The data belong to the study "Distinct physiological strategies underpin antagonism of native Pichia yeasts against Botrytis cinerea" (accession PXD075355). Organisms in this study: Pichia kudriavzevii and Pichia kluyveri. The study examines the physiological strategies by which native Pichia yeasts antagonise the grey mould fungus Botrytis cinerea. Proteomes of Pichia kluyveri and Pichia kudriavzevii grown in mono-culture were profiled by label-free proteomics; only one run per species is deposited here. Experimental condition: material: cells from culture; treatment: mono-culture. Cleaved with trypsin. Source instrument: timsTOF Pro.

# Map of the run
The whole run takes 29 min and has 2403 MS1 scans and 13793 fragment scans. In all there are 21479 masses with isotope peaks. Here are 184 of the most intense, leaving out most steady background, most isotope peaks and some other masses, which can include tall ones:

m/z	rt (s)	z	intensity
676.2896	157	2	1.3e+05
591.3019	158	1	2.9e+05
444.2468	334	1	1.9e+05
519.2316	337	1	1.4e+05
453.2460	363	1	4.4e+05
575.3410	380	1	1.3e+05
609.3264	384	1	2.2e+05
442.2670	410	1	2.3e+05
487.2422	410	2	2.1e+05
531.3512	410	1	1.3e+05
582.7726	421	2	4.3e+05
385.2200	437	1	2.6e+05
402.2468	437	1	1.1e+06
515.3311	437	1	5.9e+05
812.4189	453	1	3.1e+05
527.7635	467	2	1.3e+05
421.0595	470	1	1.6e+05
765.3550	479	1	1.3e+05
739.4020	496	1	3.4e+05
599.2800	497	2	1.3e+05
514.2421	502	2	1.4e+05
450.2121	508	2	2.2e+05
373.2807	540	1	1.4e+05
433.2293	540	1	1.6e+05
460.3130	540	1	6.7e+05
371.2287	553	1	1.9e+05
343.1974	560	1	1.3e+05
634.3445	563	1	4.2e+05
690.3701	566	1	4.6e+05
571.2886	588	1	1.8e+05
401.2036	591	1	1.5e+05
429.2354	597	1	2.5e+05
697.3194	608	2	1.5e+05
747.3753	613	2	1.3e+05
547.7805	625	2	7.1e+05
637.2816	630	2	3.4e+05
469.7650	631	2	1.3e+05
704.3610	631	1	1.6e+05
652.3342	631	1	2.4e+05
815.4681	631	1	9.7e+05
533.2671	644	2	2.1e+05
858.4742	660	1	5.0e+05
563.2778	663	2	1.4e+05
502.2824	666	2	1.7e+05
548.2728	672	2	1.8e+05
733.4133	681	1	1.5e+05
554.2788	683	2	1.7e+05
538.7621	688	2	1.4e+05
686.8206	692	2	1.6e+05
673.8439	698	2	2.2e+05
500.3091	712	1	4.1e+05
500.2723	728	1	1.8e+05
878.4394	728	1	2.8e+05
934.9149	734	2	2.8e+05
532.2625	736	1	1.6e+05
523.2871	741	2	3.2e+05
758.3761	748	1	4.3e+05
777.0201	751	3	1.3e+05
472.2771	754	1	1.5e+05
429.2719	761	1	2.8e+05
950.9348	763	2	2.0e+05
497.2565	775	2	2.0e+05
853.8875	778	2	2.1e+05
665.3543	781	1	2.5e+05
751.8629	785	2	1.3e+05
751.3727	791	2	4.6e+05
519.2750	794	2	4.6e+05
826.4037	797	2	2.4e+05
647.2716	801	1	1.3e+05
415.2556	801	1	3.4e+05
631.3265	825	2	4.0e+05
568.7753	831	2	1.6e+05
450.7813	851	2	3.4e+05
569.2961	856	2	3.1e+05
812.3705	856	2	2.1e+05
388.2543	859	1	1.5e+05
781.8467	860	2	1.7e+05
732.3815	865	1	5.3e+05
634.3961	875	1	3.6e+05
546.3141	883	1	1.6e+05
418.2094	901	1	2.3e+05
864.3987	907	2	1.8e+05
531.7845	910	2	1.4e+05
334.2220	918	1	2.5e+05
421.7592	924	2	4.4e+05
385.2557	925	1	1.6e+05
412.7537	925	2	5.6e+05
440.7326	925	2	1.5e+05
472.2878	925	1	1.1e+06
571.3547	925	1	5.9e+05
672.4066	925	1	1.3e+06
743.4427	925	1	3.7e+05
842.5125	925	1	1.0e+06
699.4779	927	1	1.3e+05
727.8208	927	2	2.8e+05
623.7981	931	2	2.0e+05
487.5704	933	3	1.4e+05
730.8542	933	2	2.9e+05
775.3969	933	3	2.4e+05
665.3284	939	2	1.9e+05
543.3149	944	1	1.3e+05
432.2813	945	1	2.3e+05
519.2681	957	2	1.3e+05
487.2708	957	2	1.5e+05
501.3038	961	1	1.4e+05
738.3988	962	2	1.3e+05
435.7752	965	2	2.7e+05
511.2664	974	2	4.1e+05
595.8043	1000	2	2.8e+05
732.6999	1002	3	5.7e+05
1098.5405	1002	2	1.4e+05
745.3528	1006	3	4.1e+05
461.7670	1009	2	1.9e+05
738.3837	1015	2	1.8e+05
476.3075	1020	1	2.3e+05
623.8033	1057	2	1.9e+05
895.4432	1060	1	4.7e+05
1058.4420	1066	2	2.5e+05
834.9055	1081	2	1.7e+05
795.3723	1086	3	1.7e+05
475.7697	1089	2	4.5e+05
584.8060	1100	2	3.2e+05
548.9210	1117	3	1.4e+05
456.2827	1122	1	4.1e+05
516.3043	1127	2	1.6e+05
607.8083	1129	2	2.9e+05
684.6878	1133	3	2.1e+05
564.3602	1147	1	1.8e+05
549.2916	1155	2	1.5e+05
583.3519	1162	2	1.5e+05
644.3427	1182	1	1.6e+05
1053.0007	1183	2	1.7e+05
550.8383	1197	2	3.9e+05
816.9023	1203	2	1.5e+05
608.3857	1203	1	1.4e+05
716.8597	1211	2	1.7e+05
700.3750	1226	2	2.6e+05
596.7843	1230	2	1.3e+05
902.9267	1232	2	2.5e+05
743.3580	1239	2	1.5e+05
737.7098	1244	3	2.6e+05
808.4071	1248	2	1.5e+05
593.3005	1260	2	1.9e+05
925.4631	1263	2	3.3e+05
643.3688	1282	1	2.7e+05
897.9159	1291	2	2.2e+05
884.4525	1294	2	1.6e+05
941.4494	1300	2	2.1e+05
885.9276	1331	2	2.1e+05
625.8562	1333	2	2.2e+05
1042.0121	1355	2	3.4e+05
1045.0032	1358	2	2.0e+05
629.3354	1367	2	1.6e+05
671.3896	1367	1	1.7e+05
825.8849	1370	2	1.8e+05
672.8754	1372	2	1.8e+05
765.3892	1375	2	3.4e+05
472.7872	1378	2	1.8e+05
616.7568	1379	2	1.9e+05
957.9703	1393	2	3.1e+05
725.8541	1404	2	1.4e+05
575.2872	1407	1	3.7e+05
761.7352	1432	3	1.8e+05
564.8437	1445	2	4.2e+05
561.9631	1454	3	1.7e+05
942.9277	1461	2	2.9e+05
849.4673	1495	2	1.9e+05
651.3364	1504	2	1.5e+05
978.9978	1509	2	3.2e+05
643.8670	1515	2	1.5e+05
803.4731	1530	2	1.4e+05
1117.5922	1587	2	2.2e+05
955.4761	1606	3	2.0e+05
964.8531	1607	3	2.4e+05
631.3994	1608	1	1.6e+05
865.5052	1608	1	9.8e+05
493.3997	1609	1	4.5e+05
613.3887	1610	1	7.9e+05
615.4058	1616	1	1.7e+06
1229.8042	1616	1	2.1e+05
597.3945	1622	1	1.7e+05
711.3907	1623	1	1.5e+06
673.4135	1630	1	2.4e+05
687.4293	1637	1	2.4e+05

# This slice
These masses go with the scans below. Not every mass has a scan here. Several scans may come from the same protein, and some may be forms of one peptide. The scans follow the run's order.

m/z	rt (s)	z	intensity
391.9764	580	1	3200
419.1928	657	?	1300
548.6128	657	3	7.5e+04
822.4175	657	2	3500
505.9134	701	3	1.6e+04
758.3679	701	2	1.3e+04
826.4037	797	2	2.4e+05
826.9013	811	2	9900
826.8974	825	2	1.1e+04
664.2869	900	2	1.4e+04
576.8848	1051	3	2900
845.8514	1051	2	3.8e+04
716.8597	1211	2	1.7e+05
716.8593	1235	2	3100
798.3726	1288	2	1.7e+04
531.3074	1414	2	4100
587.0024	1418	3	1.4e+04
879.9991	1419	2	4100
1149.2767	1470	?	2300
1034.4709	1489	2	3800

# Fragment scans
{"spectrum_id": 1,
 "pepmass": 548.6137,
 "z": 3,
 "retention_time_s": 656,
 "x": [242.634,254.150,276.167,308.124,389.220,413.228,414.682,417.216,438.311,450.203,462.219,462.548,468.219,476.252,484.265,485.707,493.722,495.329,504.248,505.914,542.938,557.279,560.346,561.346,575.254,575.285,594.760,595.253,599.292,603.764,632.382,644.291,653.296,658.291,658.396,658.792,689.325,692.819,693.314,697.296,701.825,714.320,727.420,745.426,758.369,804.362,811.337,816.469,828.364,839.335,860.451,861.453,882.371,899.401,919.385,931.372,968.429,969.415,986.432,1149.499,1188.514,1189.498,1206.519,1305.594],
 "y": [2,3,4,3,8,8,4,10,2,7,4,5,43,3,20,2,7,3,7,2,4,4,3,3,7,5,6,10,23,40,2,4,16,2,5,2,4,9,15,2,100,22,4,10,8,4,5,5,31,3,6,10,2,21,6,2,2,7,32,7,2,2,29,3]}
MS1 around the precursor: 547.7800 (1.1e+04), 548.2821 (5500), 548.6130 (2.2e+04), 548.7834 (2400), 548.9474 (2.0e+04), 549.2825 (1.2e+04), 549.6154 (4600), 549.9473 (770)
Peaks accounted for: y2 = 276.167 | y3 = 413.228 | y4 = 484.265 | y4^2 = 242.634 | y5 = 599.292 | y6 = 714.320 | y7 = 828.364 | y7^2 = 414.682 | y8 = 899.401 | y8^2 = 450.203 | y9 = 986.432 | y9^2 = 493.722 | y10 = 1149.499 | y10^2 = 575.254 | y11 = 1206.519 | y11^2 = 603.764 | y12 = 1305.594 | y12^2 = 653.296 | y13^2 = 701.825 | y13^3 = 468.219 | y14^2 = 758.369 | y14^3 = 505.914 | b4 = 438.311 | b5 = 495.329 | b6 = 658.396 | b7 = 745.426 | b8 = 816.469 | y6-17 = 697.296 | y7-17 = 811.337 | y8-17 = 882.371 | y9-18 = 968.429 | y9-17 = 969.415 | y11-18 = 1188.514 | y11-17 = 1189.498 | y11-18^2 = 594.760 | y11-17^2 = 595.253 | y12-18^2 = 644.291 | y13-18^2 = 692.819 | y13-17^2 = 693.314 | b7-18 = 727.420 | prec-17^3 = 542.938 | int(PVG) = 254.150 | int(GYS) = 308.124 | int(PVGY) = 417.216 | int(PVGYS) = 504.248 | int(PVGYSA) = 575.285
Best match: KIPVGYSANDDAHTR
Estimated confidence: very strong
Also possible: none close

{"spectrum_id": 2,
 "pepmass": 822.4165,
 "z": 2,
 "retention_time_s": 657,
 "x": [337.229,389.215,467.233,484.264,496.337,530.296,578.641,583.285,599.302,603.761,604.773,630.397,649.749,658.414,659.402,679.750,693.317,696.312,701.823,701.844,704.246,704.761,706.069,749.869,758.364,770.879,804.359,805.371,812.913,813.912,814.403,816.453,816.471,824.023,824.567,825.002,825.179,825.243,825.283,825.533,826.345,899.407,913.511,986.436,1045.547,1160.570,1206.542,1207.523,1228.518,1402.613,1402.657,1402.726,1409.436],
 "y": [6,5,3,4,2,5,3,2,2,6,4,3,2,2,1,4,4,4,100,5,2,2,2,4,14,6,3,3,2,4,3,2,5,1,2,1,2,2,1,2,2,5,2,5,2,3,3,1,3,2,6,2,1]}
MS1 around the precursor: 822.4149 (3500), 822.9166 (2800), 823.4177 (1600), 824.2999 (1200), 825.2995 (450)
The same neutral mass as scan 1, in a different charge state and at about the same time. Shared peaks include that scan's b8, y4, y8, y9, y11^2, y13^2 and y14^2.
Peaks accounted for: y4 = 484.264 | y8 = 899.407 | y9 = 986.436 | y11^2 = 603.761 | y13 = 1402.613 | y13^2 = 701.823 | y14^2 = 758.364 | b8 = 816.453 | b10 = 1045.547 | b11 = 1160.570 | y4-17 = 467.233 | y6-18 = 696.312 | y13-17^2 = 693.317 | prec-17^2 = 813.912
Best match: KIPVGYSANDDAHTR
Estimated confidence: very strong
Also possible: none close

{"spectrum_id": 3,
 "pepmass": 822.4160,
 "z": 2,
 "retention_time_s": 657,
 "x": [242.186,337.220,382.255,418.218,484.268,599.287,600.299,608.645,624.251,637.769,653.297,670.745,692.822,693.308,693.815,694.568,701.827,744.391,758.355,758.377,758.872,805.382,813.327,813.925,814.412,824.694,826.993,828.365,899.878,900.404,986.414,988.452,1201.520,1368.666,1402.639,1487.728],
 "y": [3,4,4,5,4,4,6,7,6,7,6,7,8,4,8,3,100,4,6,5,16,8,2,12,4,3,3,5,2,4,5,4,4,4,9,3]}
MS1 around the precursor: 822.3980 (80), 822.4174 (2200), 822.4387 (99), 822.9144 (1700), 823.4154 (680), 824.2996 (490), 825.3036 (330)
The same precursor as scan 2 and at about the same time. Recurring here: scan 2's y4, y9, y13, y13^2 and y14^2.
Peaks accounted for: y4 = 484.268 | y5 = 599.287 | y7 = 828.365 | y9 = 986.414 | y12^2 = 653.297 | y13 = 1402.639 | y13^2 = 701.827 | y14^2 = 758.355 | b2 = 242.186 | b13 = 1368.666 | y13-18^2 = 692.822 | y13-17^2 = 693.308
Best match: KIPVGYSANDDAHTR
Estimated confidence: very strong
Also possible: none close

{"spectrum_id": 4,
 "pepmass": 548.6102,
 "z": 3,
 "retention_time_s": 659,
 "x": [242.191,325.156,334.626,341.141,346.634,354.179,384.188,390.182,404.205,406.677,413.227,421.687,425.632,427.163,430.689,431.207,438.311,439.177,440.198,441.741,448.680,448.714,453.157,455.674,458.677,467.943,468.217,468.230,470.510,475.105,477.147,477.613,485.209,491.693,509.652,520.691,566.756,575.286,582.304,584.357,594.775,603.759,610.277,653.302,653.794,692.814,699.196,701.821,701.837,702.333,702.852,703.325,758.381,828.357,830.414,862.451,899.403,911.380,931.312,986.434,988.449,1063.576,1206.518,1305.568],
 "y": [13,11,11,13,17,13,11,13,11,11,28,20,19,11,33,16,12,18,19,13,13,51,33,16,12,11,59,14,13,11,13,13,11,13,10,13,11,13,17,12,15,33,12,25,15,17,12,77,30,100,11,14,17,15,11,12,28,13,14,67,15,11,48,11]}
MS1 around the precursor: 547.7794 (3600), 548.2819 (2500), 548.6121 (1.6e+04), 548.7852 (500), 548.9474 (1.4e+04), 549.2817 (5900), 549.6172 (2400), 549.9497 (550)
The same neutral mass as scan 3, at another charge and at about the same time. Shared peaks include scan 3's b2, y7, y9, y12^2 and y13^2.
Peaks accounted for: y3 = 413.227 | y7 = 828.357 | y8 = 899.403 | y9 = 986.434 | y11 = 1206.518 | y11^2 = 603.759 | y12 = 1305.568 | y12^2 = 653.302 | y13^2 = 701.821 | y13^3 = 468.217 | b2 = 242.191 | b4 = 438.311 | y9-17^2 = 485.209 | y13-18^2 = 692.814 | int(PVGYSA) = 575.286
Best match: KIPVGYSANDDAHTR
Estimated confidence: very strong
Also possible: none close

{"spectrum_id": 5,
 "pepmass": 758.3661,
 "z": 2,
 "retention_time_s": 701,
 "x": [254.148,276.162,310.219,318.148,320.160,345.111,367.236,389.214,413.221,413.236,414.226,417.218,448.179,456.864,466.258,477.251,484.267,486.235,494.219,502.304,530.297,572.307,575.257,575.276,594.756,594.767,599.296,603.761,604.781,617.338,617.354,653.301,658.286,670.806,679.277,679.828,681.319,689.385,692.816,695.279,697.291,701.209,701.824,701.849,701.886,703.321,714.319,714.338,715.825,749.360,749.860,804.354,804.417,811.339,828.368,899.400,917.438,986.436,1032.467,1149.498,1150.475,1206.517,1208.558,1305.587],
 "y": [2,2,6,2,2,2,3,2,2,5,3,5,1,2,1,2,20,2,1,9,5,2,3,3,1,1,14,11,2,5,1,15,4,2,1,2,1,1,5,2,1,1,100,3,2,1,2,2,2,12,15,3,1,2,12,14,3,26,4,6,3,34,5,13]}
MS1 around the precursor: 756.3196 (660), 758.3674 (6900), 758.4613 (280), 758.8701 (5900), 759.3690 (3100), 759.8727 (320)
Relative to scan 4, this peptide measures about 128.09 Da lighter. Shared peaks include scan 4's y7, y8, y9, y11, y11^2, y12, y12^2 and y13^2. Moved by the same mass: scan 4's b4 to 310.219 (b3 here).
Peaks accounted for: y2 = 276.162 | y3 = 413.221 | y4 = 484.267 | y5 = 599.296 | y6 = 714.319 | y7 = 828.368 | y8 = 899.400 | y9 = 986.436 | y10 = 1149.498 | y10^2 = 575.257 | y11 = 1206.517 | y11^2 = 603.761 | y12 = 1305.587 | y12^2 = 653.301 | y13^2 = 701.824 | b3 = 310.219 | b4 = 367.236 | b5 = 530.297 | b6 = 617.338 | b9 = 917.438 | b10 = 1032.467 | y4-18 = 466.258 | y6-17 = 697.291 | y7-17 = 811.339 | y11-18^2 = 594.756 | y13-18^2 = 692.816 | a5 = 502.304 | prec-18^2 = 749.360 | prec-17^2 = 749.860 | int(VGY) = 320.160 | int(PVGY) = 417.218
Best match: IPVGYSANDDAHTR
Estimated confidence: very strong
Also possible: none close

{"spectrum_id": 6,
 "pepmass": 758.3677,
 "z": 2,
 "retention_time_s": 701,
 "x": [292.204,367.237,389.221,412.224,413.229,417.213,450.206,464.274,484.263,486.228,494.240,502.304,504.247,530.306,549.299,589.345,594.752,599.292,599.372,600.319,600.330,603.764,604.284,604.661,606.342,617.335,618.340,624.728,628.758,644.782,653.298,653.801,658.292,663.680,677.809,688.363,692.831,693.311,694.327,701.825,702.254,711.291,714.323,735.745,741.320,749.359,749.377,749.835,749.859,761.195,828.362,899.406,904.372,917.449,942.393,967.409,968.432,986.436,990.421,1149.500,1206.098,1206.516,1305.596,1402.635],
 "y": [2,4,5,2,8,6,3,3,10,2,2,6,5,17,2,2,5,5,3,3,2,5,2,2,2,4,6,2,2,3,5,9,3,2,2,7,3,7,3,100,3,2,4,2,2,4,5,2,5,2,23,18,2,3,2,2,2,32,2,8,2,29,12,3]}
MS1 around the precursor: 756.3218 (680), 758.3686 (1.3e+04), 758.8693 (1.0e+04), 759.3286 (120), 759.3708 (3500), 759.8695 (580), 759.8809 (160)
Same precursor as scan 5 and at about the same time. Recurring here: that scan's y8, y9, y10, y11, y11^2, y12, y12^2 and y13^2.
Peaks accounted for: y3 = 413.229 | y4 = 484.263 | y5 = 599.292 | y6 = 714.323 | y7 = 828.362 | y8 = 899.406 | y8^2 = 450.206 | y9 = 986.436 | y10 = 1149.500 | y11 = 1206.516 | y11^2 = 603.764 | y12 = 1305.596 | y12^2 = 653.298 | y13 = 1402.635 | y13^2 = 701.825 | b4 = 367.237 | b5 = 530.306 | b6 = 617.335 | b7 = 688.363 | b9 = 917.449 | y9-18 = 968.432 | y11-18^2 = 594.752 | y12-17^2 = 644.782 | y13-18^2 = 692.831 | y13-17^2 = 693.311 | b3-18 = 292.204 | a5 = 502.304 | prec-18^2 = 749.359 | prec-17^2 = 749.859 | int(PVGY) = 417.213 | int(PVGYS) = 504.247
Best match: IPVGYSANDDAHTR
Estimated confidence: very strong
Also possible: none close

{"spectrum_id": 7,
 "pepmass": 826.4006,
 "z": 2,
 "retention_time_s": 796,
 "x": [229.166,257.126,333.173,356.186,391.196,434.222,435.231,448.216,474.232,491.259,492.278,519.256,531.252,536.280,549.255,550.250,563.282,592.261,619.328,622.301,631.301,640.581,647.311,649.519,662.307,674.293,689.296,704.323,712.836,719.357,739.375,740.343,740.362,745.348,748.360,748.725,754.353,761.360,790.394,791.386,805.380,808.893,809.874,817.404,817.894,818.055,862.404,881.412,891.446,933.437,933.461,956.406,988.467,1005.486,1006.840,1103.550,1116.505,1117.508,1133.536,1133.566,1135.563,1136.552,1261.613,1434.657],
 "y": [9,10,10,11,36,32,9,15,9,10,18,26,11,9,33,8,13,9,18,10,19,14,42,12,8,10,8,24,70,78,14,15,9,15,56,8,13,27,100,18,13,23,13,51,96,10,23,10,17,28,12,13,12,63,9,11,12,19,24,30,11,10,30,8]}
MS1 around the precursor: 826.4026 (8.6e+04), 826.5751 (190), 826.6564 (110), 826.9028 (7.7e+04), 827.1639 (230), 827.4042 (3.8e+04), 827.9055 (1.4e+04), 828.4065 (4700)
Peaks accounted for: y3 = 333.173 | y4 = 434.222 | y5 = 549.255 | y7 = 719.357 | y8 = 790.394 | y9 = 891.446 | y10 = 1005.486 | y11 = 1133.536 | y12 = 1261.613 | y12^2 = 631.301 | y13^2 = 712.836 | y14^2 = 748.360 | b4 = 391.196 | b5 = 519.256 | b6 = 647.311 | b7 = 761.360 | b8 = 862.404 | b9 = 933.437 | b11 = 1103.550 | b14 = 1434.657 | y10-17 = 988.467 | y11-17 = 1116.505 | y12-18^2 = 622.301 | y13-17^2 = 704.323 | a5 = 491.259 | prec-18^2 = 817.404 | prec-17^2 = 817.894 | int(QQ) = 257.126
Best match: GVAYQQNTAGLDTDAK
Estimated confidence: very strong
Also possible: none close

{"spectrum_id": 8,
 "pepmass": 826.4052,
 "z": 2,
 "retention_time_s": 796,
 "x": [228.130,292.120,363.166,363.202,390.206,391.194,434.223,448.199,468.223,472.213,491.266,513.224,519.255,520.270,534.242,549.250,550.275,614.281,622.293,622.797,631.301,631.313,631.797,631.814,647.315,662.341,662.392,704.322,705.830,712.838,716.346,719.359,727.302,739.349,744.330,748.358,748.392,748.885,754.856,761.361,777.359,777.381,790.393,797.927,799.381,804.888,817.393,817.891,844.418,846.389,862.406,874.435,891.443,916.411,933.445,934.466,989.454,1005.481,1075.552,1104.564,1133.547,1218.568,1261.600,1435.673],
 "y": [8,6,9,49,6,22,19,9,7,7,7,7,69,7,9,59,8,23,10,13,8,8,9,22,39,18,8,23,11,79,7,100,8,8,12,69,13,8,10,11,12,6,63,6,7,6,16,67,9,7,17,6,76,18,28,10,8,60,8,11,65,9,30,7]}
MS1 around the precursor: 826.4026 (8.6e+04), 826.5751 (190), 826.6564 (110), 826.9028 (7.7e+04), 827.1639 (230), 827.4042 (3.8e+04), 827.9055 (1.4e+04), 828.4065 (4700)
Same precursor as scan 7 and at about the same time. Shared peaks include that scan's y8, y9, y10, y11, y12, y12^2, y13^2 and y14^2.
Peaks accounted for: y4 = 434.223 | y5 = 549.250 | y6 = 662.341 | y7 = 719.359 | y8 = 790.393 | y9 = 891.443 | y10 = 1005.481 | y11 = 1133.547 | y12 = 1261.600 | y12^2 = 631.301 | y13^2 = 712.838 | y14^2 = 748.358 | b3 = 228.130 | b4 = 391.194 | b5 = 519.255 | b6 = 647.315 | b7 = 761.361 | b8 = 862.406 | b9 = 933.445 | b12 = 1218.568 | y12-18^2 = 622.293 | y12-17^2 = 622.797 | y13-17^2 = 704.322 | y14-18^2 = 739.349 | b7-17 = 744.330 | b9-17 = 916.411 | a4 = 363.202 | prec-18^2 = 817.393 | prec-17^2 = 817.891 | int(AYQ) = 363.166 | int(QQNT) = 472.213 | y12^2 M+1 = 631.797
Best match: GVAYQQNTAGLDTDAK
Estimated confidence: very strong
Also possible: none close

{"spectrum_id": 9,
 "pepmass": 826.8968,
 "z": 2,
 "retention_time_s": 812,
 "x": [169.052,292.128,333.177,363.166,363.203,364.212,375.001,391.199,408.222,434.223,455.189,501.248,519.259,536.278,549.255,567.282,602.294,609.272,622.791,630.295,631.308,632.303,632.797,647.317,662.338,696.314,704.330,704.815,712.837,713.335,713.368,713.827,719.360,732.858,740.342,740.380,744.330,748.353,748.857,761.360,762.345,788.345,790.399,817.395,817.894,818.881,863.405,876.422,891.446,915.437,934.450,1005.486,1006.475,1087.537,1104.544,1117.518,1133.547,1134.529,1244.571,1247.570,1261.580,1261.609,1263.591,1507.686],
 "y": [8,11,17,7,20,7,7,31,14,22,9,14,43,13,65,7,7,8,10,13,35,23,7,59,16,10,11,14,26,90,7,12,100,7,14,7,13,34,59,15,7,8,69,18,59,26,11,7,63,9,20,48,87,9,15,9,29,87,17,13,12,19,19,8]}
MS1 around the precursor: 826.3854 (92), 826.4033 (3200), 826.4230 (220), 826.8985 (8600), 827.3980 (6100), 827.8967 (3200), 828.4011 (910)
Peaks accounted for: y3 = 333.177 | y4 = 434.223 | y5 = 549.255 | y6 = 662.338 | y7 = 719.360 | y8 = 790.399 | y9 = 891.446 | y10 = 1005.486 | y11 = 1133.547 | y11^2 = 567.282 | y12 = 1261.609 | y12^2 = 631.308 | y13^2 = 712.837 | y14^2 = 748.353 | b4 = 391.199 | b5 = 519.259 | b6 = 647.317 | b7 = 761.360 | y12-17 = 1244.571 | y12-17^2 = 622.791 | y13-17^2 = 704.330 | b5-18 = 501.248 | b6-17 = 630.295 | b7-17 = 744.330 | b9-18 = 915.437 | a4 = 363.203 | prec-18^2 = 817.395 | prec-17^2 = 817.894 | int(YQ) = 292.128 | int(AYQ) = 363.166 | y13^2 M+1 = 713.335 | y14^2 M+1 = 748.857
Best match: GVAYQQNTAGLDTDAK with an M+1 precursor
Estimated confidence: strong
Also possible: none close

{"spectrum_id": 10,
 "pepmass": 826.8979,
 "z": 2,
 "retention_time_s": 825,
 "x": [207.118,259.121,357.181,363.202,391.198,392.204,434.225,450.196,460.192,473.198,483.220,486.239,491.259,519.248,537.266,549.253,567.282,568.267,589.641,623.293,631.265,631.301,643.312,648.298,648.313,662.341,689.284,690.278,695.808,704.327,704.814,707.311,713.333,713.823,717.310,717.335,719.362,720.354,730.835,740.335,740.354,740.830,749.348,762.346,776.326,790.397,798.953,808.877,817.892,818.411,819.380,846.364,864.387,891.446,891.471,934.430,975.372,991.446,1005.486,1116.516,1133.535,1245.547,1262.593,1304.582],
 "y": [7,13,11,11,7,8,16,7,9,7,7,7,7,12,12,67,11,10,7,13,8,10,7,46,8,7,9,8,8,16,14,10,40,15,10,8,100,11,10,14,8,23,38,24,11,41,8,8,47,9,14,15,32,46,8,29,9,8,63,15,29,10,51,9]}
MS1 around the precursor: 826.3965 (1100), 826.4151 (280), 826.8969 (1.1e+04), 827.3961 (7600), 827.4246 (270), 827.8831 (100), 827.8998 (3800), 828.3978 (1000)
Against scan 8, the neutral mass is about 0.99 Da heavier. Recurring here: scan 8's y4, y5, y6, y7, y8, y9, y10 and y11. Shifted by that mass, divided by the ion's charge: scan 8's b6 to 648.298, b7 to 762.346, b9 to 934.430, y12 to 1262.593, y13^2 to 713.333.
Peaks accounted for: y4 = 434.225 | y5 = 549.253 | y6 = 662.341 | y7 = 719.362 | y8 = 790.397 | y9 = 891.446 | y10 = 1005.486 | y11 = 1133.535 | y11^2 = 567.282 | y12 = 1262.593 | y13^2 = 713.333 | b4 = 391.198 | b6 = 648.298 | b7 = 762.346 | b9 = 934.430 | b10 = 991.446 | y11-17 = 1116.516 | y12-17 = 1245.547 | y12-17^2 = 623.293 | y13-18^2 = 704.327 | y13-17^2 = 704.814 | y14-17^2 = 740.335 | b6-17 = 631.265 | b8-17 = 846.364 | a4 = 363.202 | prec-18^2 = 817.892 | int(AGLD) = 357.181 | int(Q(deam)QNT) = 473.198 | y14-17^2 M+1 = 740.830
Best match: GVAYQ(deam)QNTAGLDTDAK
Estimated confidence: strong
Also possible: none close

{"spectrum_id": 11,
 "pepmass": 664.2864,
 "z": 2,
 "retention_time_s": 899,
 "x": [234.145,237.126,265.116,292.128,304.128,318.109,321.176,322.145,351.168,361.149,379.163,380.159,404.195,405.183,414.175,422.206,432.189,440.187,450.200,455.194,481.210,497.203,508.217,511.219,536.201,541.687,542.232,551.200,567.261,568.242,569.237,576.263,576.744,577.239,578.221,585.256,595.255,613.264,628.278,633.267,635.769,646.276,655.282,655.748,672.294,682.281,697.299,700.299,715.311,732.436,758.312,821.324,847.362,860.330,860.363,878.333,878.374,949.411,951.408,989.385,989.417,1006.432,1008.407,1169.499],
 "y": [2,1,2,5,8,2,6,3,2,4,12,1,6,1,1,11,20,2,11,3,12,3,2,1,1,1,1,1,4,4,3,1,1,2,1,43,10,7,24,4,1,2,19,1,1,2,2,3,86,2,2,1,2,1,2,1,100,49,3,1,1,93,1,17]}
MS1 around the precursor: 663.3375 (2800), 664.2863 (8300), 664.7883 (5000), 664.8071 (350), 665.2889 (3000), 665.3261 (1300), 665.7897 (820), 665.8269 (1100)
Peaks accounted for: y2 = 234.145 | y3 = 321.176 | y4 = 481.210 | y5 = 628.278 | y6 = 715.311 | y7 = 878.374 | y8 = 949.411 | y9 = 1006.432 | y10 = 1169.499 | y10^2 = 585.256 | y11^2 = 635.769 | b3 = 322.145 | b4 = 379.163 | b5 = 450.200 | b6 = 613.264 | b7 = 700.299 | b8 = 847.362 | y6-18 = 697.299 | y7-18 = 860.363 | y9-17 = 989.417 | y10-17^2 = 576.744 | b3-18 = 304.128 | b4-18 = 361.149 | b5-18 = 432.189 | b6-18 = 595.255 | b7-18 = 682.281 | b9-18 = 989.385 | a4 = 351.168 | a5 = 422.206 | prec-18^2 = 655.282 | int(YGA) = 292.128 | int(YGAY) = 455.194
Best match: GTYGAYSFC(cam)SSK
Estimated confidence: very strong
Also possible: none close

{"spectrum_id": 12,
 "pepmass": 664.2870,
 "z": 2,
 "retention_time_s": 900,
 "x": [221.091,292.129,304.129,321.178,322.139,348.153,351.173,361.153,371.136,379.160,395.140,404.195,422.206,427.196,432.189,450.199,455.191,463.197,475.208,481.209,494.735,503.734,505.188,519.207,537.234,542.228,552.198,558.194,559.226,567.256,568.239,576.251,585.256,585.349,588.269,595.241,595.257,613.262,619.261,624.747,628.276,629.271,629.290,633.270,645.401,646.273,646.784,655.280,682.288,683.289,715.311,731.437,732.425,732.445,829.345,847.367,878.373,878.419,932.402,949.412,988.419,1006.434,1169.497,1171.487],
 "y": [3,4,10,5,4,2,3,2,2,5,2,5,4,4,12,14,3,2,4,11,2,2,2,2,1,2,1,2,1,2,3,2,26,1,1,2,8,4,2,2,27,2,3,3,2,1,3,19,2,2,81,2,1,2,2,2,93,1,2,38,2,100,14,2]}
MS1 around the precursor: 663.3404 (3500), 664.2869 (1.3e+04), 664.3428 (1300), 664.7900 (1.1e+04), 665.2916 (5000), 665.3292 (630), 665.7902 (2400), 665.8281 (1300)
The same precursor as scan 11 and at about the same time. The peaks in common include scan 11's y4, y5, y6, y7, y8, y9, y10 and y10^2.
Peaks accounted for: y3 = 321.178 | y4 = 481.209 | y5 = 628.276 | y6 = 715.311 | y7 = 878.373 | y8 = 949.412 | y8^2 = 475.208 | y9 = 1006.434 | y10 = 1169.497 | y10^2 = 585.256 | b3 = 322.139 | b4 = 379.160 | b5 = 450.199 | b6 = 613.262 | b8 = 847.367 | y4-18 = 463.197 | y9-18 = 988.419 | y10-18^2 = 576.251 | b3-18 = 304.129 | b4-18 = 361.153 | b5-18 = 432.189 | b6-18 = 595.257 | b7-18 = 682.288 | b8-18 = 829.345 | a5 = 422.206 | prec-18^2 = 655.280 | int(YG) = 221.091 | int(YGA) = 292.129 | int(SFC(cam)) = 395.140 | int(YGAY) = 455.191
Best match: GTYGAYSFC(cam)SSK
Estimated confidence: very strong
Also possible: none close

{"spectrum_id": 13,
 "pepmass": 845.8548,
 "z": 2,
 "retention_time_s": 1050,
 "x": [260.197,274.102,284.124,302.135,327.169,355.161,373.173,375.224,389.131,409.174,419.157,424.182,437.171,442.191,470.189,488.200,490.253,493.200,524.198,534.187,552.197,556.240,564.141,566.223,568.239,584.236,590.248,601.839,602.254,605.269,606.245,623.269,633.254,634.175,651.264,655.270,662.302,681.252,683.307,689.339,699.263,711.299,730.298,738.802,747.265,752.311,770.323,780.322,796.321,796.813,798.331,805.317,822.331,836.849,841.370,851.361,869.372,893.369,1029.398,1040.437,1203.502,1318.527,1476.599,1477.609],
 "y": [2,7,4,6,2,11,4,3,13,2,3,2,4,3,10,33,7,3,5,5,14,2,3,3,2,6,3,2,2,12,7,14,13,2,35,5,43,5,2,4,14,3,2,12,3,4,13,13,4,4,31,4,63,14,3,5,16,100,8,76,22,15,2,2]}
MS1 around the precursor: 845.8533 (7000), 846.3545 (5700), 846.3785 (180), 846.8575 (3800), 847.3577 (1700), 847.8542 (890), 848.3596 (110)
Peaks accounted for: y2 = 260.197 | y3 = 375.224 | y4 = 490.253 | y6 = 662.302 | y7 = 822.331 | y8 = 893.369 | y9 = 1040.437 | y10 = 1203.502 | y10^2 = 602.254 | y11 = 1318.527 | y13 = 1476.599 | y13^2 = 738.802 | y14^2 = 796.321 | b3 = 302.135 | b4 = 373.173 | b5 = 488.200 | b6 = 651.264 | b7 = 798.331 | b8 = 869.372 | b9 = 1029.398 | b3-18 = 284.124 | b4-18 = 355.161 | b5-18 = 470.189 | b6-18 = 633.254 | b7-18 = 780.322 | b8-18 = 851.361 | a6 = 623.269 | a8 = 841.370 | prec-18^2 = 836.849 | int(DSA) = 274.102 | int(DSAD) = 389.131 | y13 M+1 = 1477.609
Best match: VDSADYFAC(cam)GDDDIK
Estimated confidence: very strong
Also possible: none close

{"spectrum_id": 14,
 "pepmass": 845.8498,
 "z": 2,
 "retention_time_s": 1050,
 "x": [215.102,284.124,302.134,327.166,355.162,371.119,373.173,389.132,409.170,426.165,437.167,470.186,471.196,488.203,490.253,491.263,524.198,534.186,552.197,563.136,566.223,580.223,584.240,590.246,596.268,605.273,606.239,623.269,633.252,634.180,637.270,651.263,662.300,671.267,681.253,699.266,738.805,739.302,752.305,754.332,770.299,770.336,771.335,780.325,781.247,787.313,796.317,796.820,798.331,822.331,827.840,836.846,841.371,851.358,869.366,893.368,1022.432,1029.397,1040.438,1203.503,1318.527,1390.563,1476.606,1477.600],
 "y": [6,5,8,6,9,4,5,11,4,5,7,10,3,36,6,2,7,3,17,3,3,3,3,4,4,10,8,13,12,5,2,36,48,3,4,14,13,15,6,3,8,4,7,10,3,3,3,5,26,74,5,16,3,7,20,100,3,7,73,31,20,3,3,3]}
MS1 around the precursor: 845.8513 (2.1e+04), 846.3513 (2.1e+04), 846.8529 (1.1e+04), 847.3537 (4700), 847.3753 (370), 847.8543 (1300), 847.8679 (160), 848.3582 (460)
Same precursor as scan 13 and at about the same time. Recurring here: that scan's y7, y8, y9, y10, y11, y13, y13^2 and y14^2.
Peaks accounted for: y4 = 490.253 | y5 = 605.273 | y6 = 662.300 | y7 = 822.331 | y8 = 893.368 | y9 = 1040.438 | y10 = 1203.503 | y11 = 1318.527 | y13 = 1476.606 | y13^2 = 738.805 | y14^2 = 796.317 | b2 = 215.102 | b3 = 302.134 | b4 = 373.173 | b5 = 488.203 | b6 = 651.263 | b7 = 798.331 | b8 = 869.366 | b9 = 1029.397 | y9-18 = 1022.432 | y14-18^2 = 787.313 | b3-18 = 284.124 | b4-18 = 355.162 | b5-18 = 470.186 | b6-18 = 633.252 | b7-18 = 780.325 | b8-18 = 851.358 | a6 = 623.269 | a7 = 770.336 | a8 = 841.371 | prec-18^2 = 836.846 | int(DSAD) = 389.132 | int(DYF) = 426.165 | int(SADY) = 437.167 | y13^2 M+1 = 739.302 | y14^2 M+1 = 796.820 | y13 M+1 = 1477.600
Best match: VDSADYFAC(cam)GDDDIK
Estimated confidence: very strong
Also possible: none close

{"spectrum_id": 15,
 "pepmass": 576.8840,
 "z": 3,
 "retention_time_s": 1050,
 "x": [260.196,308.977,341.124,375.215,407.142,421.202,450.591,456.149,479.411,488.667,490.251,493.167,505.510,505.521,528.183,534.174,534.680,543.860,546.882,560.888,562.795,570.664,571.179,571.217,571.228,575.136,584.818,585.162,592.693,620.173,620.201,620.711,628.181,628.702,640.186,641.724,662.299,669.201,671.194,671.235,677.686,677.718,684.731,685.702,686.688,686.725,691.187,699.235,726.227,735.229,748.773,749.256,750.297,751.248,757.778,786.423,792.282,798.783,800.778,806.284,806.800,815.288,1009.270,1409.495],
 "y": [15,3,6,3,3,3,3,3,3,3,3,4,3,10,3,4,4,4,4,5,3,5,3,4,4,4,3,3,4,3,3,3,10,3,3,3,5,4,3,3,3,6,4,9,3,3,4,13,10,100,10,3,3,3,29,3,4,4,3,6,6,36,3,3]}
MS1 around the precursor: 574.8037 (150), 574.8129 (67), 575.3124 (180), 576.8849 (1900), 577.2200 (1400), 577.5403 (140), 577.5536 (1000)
Peaks accounted for: y2 = 260.196 | y4 = 490.251 | y6 = 662.299 | y13^2 = 757.778 | y13^3 = 505.521 | y14^2 = 815.288 | y14^3 = 543.860 | y12-18 = 1409.495 | y13-18^2 = 748.773 | y13-17^2 = 749.256 | y14-18^2 = 806.284 | b6-18 = 671.194
Best match: VDSADYFAC(cam)GDDDIK with a calcium ion in place of two protons (+37.947 Da) (unlocalised)
Estimated confidence: weak
Also possible: none close

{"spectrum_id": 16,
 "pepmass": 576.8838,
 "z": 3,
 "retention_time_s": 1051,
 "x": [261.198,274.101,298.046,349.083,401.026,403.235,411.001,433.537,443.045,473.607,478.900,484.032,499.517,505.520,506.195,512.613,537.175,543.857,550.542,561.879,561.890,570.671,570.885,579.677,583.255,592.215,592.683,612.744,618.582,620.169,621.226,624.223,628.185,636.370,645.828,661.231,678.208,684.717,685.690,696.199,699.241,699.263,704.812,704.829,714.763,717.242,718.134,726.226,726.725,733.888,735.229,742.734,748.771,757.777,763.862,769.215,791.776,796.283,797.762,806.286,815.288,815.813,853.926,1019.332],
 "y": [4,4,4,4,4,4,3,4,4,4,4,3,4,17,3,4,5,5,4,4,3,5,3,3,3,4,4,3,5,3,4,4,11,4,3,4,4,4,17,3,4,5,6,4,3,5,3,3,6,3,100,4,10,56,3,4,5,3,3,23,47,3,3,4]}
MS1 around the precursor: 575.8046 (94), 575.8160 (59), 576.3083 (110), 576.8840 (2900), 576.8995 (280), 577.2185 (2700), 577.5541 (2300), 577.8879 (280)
Peaks accounted for: none made
Best match: unknown

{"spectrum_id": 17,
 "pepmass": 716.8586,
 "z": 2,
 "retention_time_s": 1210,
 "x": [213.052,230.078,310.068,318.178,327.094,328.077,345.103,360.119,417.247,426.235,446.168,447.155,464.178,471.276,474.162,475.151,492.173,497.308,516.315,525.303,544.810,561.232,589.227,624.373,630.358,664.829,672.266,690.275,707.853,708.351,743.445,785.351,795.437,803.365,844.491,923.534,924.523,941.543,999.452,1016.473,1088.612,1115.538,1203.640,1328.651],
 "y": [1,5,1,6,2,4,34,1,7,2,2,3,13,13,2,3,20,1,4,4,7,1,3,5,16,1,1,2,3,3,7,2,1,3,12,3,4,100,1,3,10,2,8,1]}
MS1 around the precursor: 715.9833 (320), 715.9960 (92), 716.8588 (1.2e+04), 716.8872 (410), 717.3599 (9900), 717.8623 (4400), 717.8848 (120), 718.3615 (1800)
Peaks accounted for: y3 = 318.178 | y4 = 417.247 | y5 = 516.315 | y6 = 630.358 | y7 = 743.445 | y8 = 844.491 | y9 = 941.543 | y9^2 = 471.276 | y10 = 1088.612 | y10^2 = 544.810 | y11 = 1203.640 | b2 = 230.078 | b3 = 345.103 | b4 = 492.173 | b5 = 589.227 | b6 = 690.275 | b7 = 803.365 | b9 = 1016.473 | b10 = 1115.538 | y9-18 = 923.534 | y9-17 = 924.523 | b2-17 = 213.052 | b3-18 = 327.094 | b3-17 = 328.077 | b4-18 = 474.162 | b4-17 = 475.151 | b6-18 = 672.266 | b7-18 = 785.351 | b9-17 = 999.452 | a4 = 464.178 | a5 = 561.232 | prec-18^2 = 707.853 | prec-17^2 = 708.351 | int(PTIN) = 426.235 | int(PTINV) = 525.303 | int(PTINVV) = 624.373
Best match: NDDFPTINVVGNK
Estimated confidence: very strong
Also possible: none close

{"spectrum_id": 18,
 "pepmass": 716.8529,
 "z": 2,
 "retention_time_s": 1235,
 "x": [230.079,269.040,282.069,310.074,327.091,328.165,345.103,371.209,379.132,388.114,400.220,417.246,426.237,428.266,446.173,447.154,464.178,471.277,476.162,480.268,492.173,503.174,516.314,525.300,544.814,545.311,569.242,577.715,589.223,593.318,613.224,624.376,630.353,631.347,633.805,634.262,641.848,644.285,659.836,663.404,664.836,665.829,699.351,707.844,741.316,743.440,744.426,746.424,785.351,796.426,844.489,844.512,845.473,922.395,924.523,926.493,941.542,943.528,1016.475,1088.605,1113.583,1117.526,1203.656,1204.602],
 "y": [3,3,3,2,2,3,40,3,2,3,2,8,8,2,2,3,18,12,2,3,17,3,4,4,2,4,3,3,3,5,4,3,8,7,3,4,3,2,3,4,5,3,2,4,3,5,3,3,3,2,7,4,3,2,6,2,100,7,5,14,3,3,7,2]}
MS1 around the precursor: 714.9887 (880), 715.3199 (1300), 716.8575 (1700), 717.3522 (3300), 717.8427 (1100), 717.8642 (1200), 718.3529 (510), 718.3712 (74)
Same precursor as scan 17 and at about the same time. The peaks in common include that scan's y6, y7, y8, y9, y9^2, y10, y10^2 and y11.
Peaks accounted for: y4 = 417.246 | y5 = 516.314 | y6 = 630.353 | y7 = 743.440 | y8 = 844.489 | y9 = 941.542 | y9^2 = 471.277 | y10 = 1088.605 | y10^2 = 544.814 | y11 = 1203.656 | y12^2 = 659.836 | b2 = 230.079 | b3 = 345.103 | b4 = 492.173 | b5 = 589.223 | b9 = 1016.475 | y4-17 = 400.220 | y9-17 = 924.523 | y11-18^2 = 593.318 | b3-18 = 327.091 | b7-18 = 785.351 | a4 = 464.178 | prec-18^2 = 707.844 | int(PTIN) = 426.237 | int(PTINV) = 525.300 | int(PTINVV) = 624.376
Best match: NDDFPTINVVGNK
Estimated confidence: strong
Also possible: none close

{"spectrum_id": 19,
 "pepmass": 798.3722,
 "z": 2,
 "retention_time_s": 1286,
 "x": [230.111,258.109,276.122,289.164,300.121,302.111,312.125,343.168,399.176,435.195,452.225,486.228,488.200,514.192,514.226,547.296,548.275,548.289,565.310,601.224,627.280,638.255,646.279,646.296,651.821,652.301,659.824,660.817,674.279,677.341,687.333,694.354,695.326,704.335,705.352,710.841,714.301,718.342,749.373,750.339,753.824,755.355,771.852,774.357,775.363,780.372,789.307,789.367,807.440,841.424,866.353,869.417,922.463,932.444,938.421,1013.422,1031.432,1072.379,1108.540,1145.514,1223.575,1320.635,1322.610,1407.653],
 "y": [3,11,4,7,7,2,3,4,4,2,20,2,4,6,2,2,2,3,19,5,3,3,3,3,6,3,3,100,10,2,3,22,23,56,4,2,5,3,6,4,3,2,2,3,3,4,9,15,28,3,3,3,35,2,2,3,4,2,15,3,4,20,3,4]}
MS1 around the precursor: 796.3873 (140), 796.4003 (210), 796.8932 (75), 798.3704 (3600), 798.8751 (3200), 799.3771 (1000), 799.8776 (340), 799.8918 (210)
Peaks accounted for: y2 = 289.164 | y3 = 452.225 | y4 = 565.310 | y5 = 694.354 | y6 = 807.440 | y7 = 922.463 | y8 = 1108.540 | y9 = 1223.575 | y10 = 1320.635 | y10^2 = 660.817 | y11 = 1407.653 | y11^2 = 704.335 | b3 = 276.122 | b5 = 488.200 | b6 = 674.279 | b7 = 789.307 | b9 = 1031.432 | y3-17 = 435.195 | y4-17 = 548.289 | y10-18^2 = 651.821 | y10-17^2 = 652.301 | y11-18^2 = 695.326 | b3-18 = 258.109 | b9-18 = 1013.422 | prec-18^2 = 789.367 | int(SPD) = 300.121 | int(PDWD) = 514.192 | int(PDWDL) = 627.280
Best match: STSPDWDLELYNR
Estimated confidence: very strong
Also possible: none close

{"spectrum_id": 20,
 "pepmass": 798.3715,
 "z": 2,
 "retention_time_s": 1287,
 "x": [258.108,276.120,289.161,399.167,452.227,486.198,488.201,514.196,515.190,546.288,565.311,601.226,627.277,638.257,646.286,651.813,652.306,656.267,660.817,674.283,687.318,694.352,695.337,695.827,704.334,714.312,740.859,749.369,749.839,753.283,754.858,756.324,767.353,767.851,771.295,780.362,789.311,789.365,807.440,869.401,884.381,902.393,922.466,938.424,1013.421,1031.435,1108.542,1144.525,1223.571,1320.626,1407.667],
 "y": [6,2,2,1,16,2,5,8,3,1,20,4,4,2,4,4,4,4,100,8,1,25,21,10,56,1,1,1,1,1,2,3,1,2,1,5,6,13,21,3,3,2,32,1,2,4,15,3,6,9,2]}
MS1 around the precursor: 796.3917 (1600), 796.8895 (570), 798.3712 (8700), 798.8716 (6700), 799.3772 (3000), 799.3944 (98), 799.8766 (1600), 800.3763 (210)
Same precursor as scan 19 and at about the same time. Recurring here: that scan's y6, y7, y8, y9, y10, y10^2, y11 and y11^2.
Peaks accounted for: y2 = 289.161 | y3 = 452.227 | y4 = 565.311 | y5 = 694.352 | y6 = 807.440 | y7 = 922.466 | y8 = 1108.542 | y9 = 1223.571 | y10 = 1320.626 | y10^2 = 660.817 | y11 = 1407.667 | y11^2 = 704.334 | y12^2 = 754.858 | b3 = 276.120 | b5 = 488.201 | b6 = 674.283 | b7 = 789.311 | b8 = 902.393 | b9 = 1031.435 | b10 = 1144.525 | y10-18^2 = 651.813 | y10-17^2 = 652.306 | y11-17^2 = 695.827 | b3-18 = 258.108 | b6-18 = 656.267 | b7-18 = 771.295 | b8-18 = 884.381 | b9-18 = 1013.421 | a6 = 646.286 | prec-18^2 = 789.365 | int(PDW) = 399.167 | int(SPDW) = 486.198 | int(PDWD) = 514.196 | int(PDWDL) = 627.277 | int(PDWDLE) = 756.324
Best match: STSPDWDLELYNR
Estimated confidence: very strong
Also possible: none close

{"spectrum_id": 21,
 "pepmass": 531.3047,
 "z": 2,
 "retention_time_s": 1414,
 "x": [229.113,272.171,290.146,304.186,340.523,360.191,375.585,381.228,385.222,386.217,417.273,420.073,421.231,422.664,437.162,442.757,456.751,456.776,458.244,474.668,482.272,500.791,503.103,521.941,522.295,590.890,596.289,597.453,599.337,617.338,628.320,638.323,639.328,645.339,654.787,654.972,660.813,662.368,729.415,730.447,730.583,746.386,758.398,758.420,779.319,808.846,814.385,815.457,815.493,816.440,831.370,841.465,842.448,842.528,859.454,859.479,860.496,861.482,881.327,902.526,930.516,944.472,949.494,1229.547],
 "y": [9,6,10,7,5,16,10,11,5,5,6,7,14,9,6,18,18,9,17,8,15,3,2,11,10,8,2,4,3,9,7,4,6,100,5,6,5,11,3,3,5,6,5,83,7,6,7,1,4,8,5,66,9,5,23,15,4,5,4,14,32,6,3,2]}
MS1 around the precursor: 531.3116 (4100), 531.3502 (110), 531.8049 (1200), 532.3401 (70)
Peaks accounted for: y3 = 304.186 | y4 = 417.273 | b3 = 385.222 | b4 = 482.272 | b5 = 645.339 | b6 = 758.420 | b7 = 859.479 | b8 = 930.516 | b5-17 = 628.320 | b7-18 = 841.465 | b7-17 = 842.448 | b7-18^2 = 421.231 | b8-18^2 = 456.751 | prec-18^2 = 522.295
Best match: RDLPYLTAL
Estimated confidence: very strong
Also possible: none close

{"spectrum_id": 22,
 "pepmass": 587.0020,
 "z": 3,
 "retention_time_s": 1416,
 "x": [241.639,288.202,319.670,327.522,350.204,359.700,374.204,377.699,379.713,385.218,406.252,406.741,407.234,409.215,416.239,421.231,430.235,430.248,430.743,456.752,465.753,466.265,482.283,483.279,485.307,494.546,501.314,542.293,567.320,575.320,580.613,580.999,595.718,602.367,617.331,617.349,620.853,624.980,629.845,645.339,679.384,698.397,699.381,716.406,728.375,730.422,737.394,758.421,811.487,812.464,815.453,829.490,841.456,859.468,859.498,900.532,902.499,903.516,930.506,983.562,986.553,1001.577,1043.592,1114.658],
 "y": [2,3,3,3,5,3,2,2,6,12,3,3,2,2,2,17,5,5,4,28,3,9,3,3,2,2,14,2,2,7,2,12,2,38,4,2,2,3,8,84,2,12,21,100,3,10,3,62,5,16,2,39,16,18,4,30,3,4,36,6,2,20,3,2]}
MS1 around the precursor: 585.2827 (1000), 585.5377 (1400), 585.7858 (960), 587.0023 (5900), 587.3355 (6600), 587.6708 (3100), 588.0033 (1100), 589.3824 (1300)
Against scan 21, the neutral mass is about 697.39 Da heavier. Shared peaks include that scan's b3, b5, b6, b7 and b8. Moved by the same mass: that scan's y3 to 1001.577 (y9 here), y4 to 1114.658 (y10 here).
Peaks accounted for: y2 = 288.202 | y4 = 501.314 | y5 = 602.367 | y6 = 716.406 | y7 = 829.490 | y8 = 900.532 | y9 = 1001.577 | y10 = 1114.658 | b3 = 385.218 | b4^2 = 241.639 | b5 = 645.339 | b6 = 758.421 | b6^2 = 379.713 | b7 = 859.468 | b7^2 = 430.235 | b8 = 930.506 | b8^2 = 465.753 | b9 = 1043.592 | b11^2 = 629.845 | y6-18 = 698.397 | y6-17 = 699.381 | y7-18 = 811.487 | y7-17 = 812.464 | y7-17^2 = 406.741 | y9-18 = 983.562 | y12-17^2 = 679.384 | b7-18 = 841.456 | b7-18^2 = 421.231 | b8-18^2 = 456.752 | a6 = 730.422 | prec-18^3 = 580.999
Best match: RDLPYLTALNTNVLR
Estimated confidence: very strong
Also possible: none close

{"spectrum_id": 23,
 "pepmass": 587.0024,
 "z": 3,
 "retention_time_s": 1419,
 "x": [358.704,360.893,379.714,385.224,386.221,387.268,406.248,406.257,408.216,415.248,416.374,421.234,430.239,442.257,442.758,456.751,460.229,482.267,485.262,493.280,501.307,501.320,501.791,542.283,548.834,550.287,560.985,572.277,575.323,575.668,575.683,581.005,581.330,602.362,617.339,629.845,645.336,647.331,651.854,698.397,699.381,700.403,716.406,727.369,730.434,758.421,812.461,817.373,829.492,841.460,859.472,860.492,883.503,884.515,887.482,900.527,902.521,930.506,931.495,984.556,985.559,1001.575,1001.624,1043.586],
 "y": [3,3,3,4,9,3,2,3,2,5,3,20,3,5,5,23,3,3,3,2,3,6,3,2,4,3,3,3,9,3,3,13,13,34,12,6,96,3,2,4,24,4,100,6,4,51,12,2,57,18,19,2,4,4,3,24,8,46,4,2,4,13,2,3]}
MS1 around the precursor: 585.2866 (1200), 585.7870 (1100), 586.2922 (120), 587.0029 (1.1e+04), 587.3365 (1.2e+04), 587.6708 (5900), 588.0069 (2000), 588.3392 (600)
The same precursor as scan 22 and at about the same time. The peaks in common include scan 22's b9, b11^2, y4, y5, y6, y7, y8 and y9.
Peaks accounted for: y3 = 387.268 | y4 = 501.320 | y5 = 602.362 | y6 = 716.406 | y6^2 = 358.704 | y7 = 829.492 | y7^2 = 415.248 | y8 = 900.527 | y9 = 1001.575 | b3 = 385.224 | b4 = 482.267 | b5 = 645.336 | b6 = 758.421 | b6^2 = 379.714 | b7 = 859.472 | b7^2 = 430.239 | b8 = 930.506 | b9 = 1043.586 | b11^2 = 629.845 | y6-18 = 698.397 | y6-17 = 699.381 | y7-17 = 812.461 | y7-18^2 = 406.248 | y8-17 = 883.503 | y8-17^2 = 442.257 | y9-17 = 984.556 | y10-18^2 = 548.834 | b7-18 = 841.460 | b7-18^2 = 421.234 | b8-18^2 = 456.751 | a5 = 617.339 | prec-18^3 = 581.005 | prec-17^3 = 581.330 | y8-17^2 M+1 = 442.758 | y8-17 M+1 = 884.515
Best match: RDLPYLTALNTNVLR
Estimated confidence: very strong
Also possible: none close

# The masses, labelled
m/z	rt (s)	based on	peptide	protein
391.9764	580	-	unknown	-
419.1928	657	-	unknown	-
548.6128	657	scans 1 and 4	KIPVGYSANDDAHTR	a variant or close relative of 1,3-beta-glucanosyltransferase (A0A2U9R2R3)
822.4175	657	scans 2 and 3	KIPVGYSANDDAHTR	a variant or close relative of 1,3-beta-glucanosyltransferase (A0A2U9R2R3)
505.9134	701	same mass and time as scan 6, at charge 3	IPVGYSANDDAHTR	a variant or close relative of 1,3-beta-glucanosyltransferase (A0A2U9R2R3)
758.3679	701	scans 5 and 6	IPVGYSANDDAHTR	a variant or close relative of 1,3-beta-glucanosyltransferase (A0A2U9R2R3)
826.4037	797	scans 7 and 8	GVAYQQNTAGLDTDAK	1,3-beta-glucanosyltransferase (A0A2U9R2R3)
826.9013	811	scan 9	GVAYQQNTAGLDTDAK with an M+1 precursor	1,3-beta-glucanosyltransferase (A0A2U9R2R3)
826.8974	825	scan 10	GVAYQ(deam)QNTAGLDTDAK	1,3-beta-glucanosyltransferase (A0A2U9R2R3)
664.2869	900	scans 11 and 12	GTYGAYSFC(cam)SSK	a variant or close relative of 1,3-beta-glucanosyltransferase (A0A2U9R2R3)
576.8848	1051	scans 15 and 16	VDSADYFAC(cam)GDDDIK and a calcium ion in place of two protons (+37.947 Da), position not fixed by the fragments (only a guess)	a variant or close relative of 1,3-beta-glucanosyltransferase (A0A2U9R2R3), if the peptide is right
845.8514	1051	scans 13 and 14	VDSADYFAC(cam)GDDDIK	a variant or close relative of 1,3-beta-glucanosyltransferase (A0A2U9R2R3)
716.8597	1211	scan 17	NDDFPTINVVGNK	1,3-beta-glucanosyltransferase (A0A2U9R2R3)
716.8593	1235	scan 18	NDDFPTINVVGNK	1,3-beta-glucanosyltransferase (A0A2U9R2R3)
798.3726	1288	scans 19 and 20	STSPDWDLELYNR	a variant or close relative of 1,3-beta-glucanosyltransferase (A0A2U9R2R3)
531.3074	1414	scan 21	RDLPYLTAL	a variant or close relative of 1,3-beta-glucanosyltransferase (A0A2U9R2R3)
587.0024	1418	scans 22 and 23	RDLPYLTALNTNVLR	a variant or close relative of 1,3-beta-glucanosyltransferase (A0A2U9R2R3)
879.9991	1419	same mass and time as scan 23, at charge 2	RDLPYLTALNTNVLR	a variant or close relative of 1,3-beta-glucanosyltransferase (A0A2U9R2R3)
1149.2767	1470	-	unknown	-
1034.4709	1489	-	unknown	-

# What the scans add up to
- Scans 1, 2, 3, 4, 5, 6, 7, 8, 9, 10, 11, 12, 13, 14, 17, 18, 19, 20, 21, 22 and 23: 9 peptides of 1,3-beta-glucanosyltransferase (C5L36_0B08490, A0A2U9R2R3) or of its close relatives. Scan 15 may belong here too.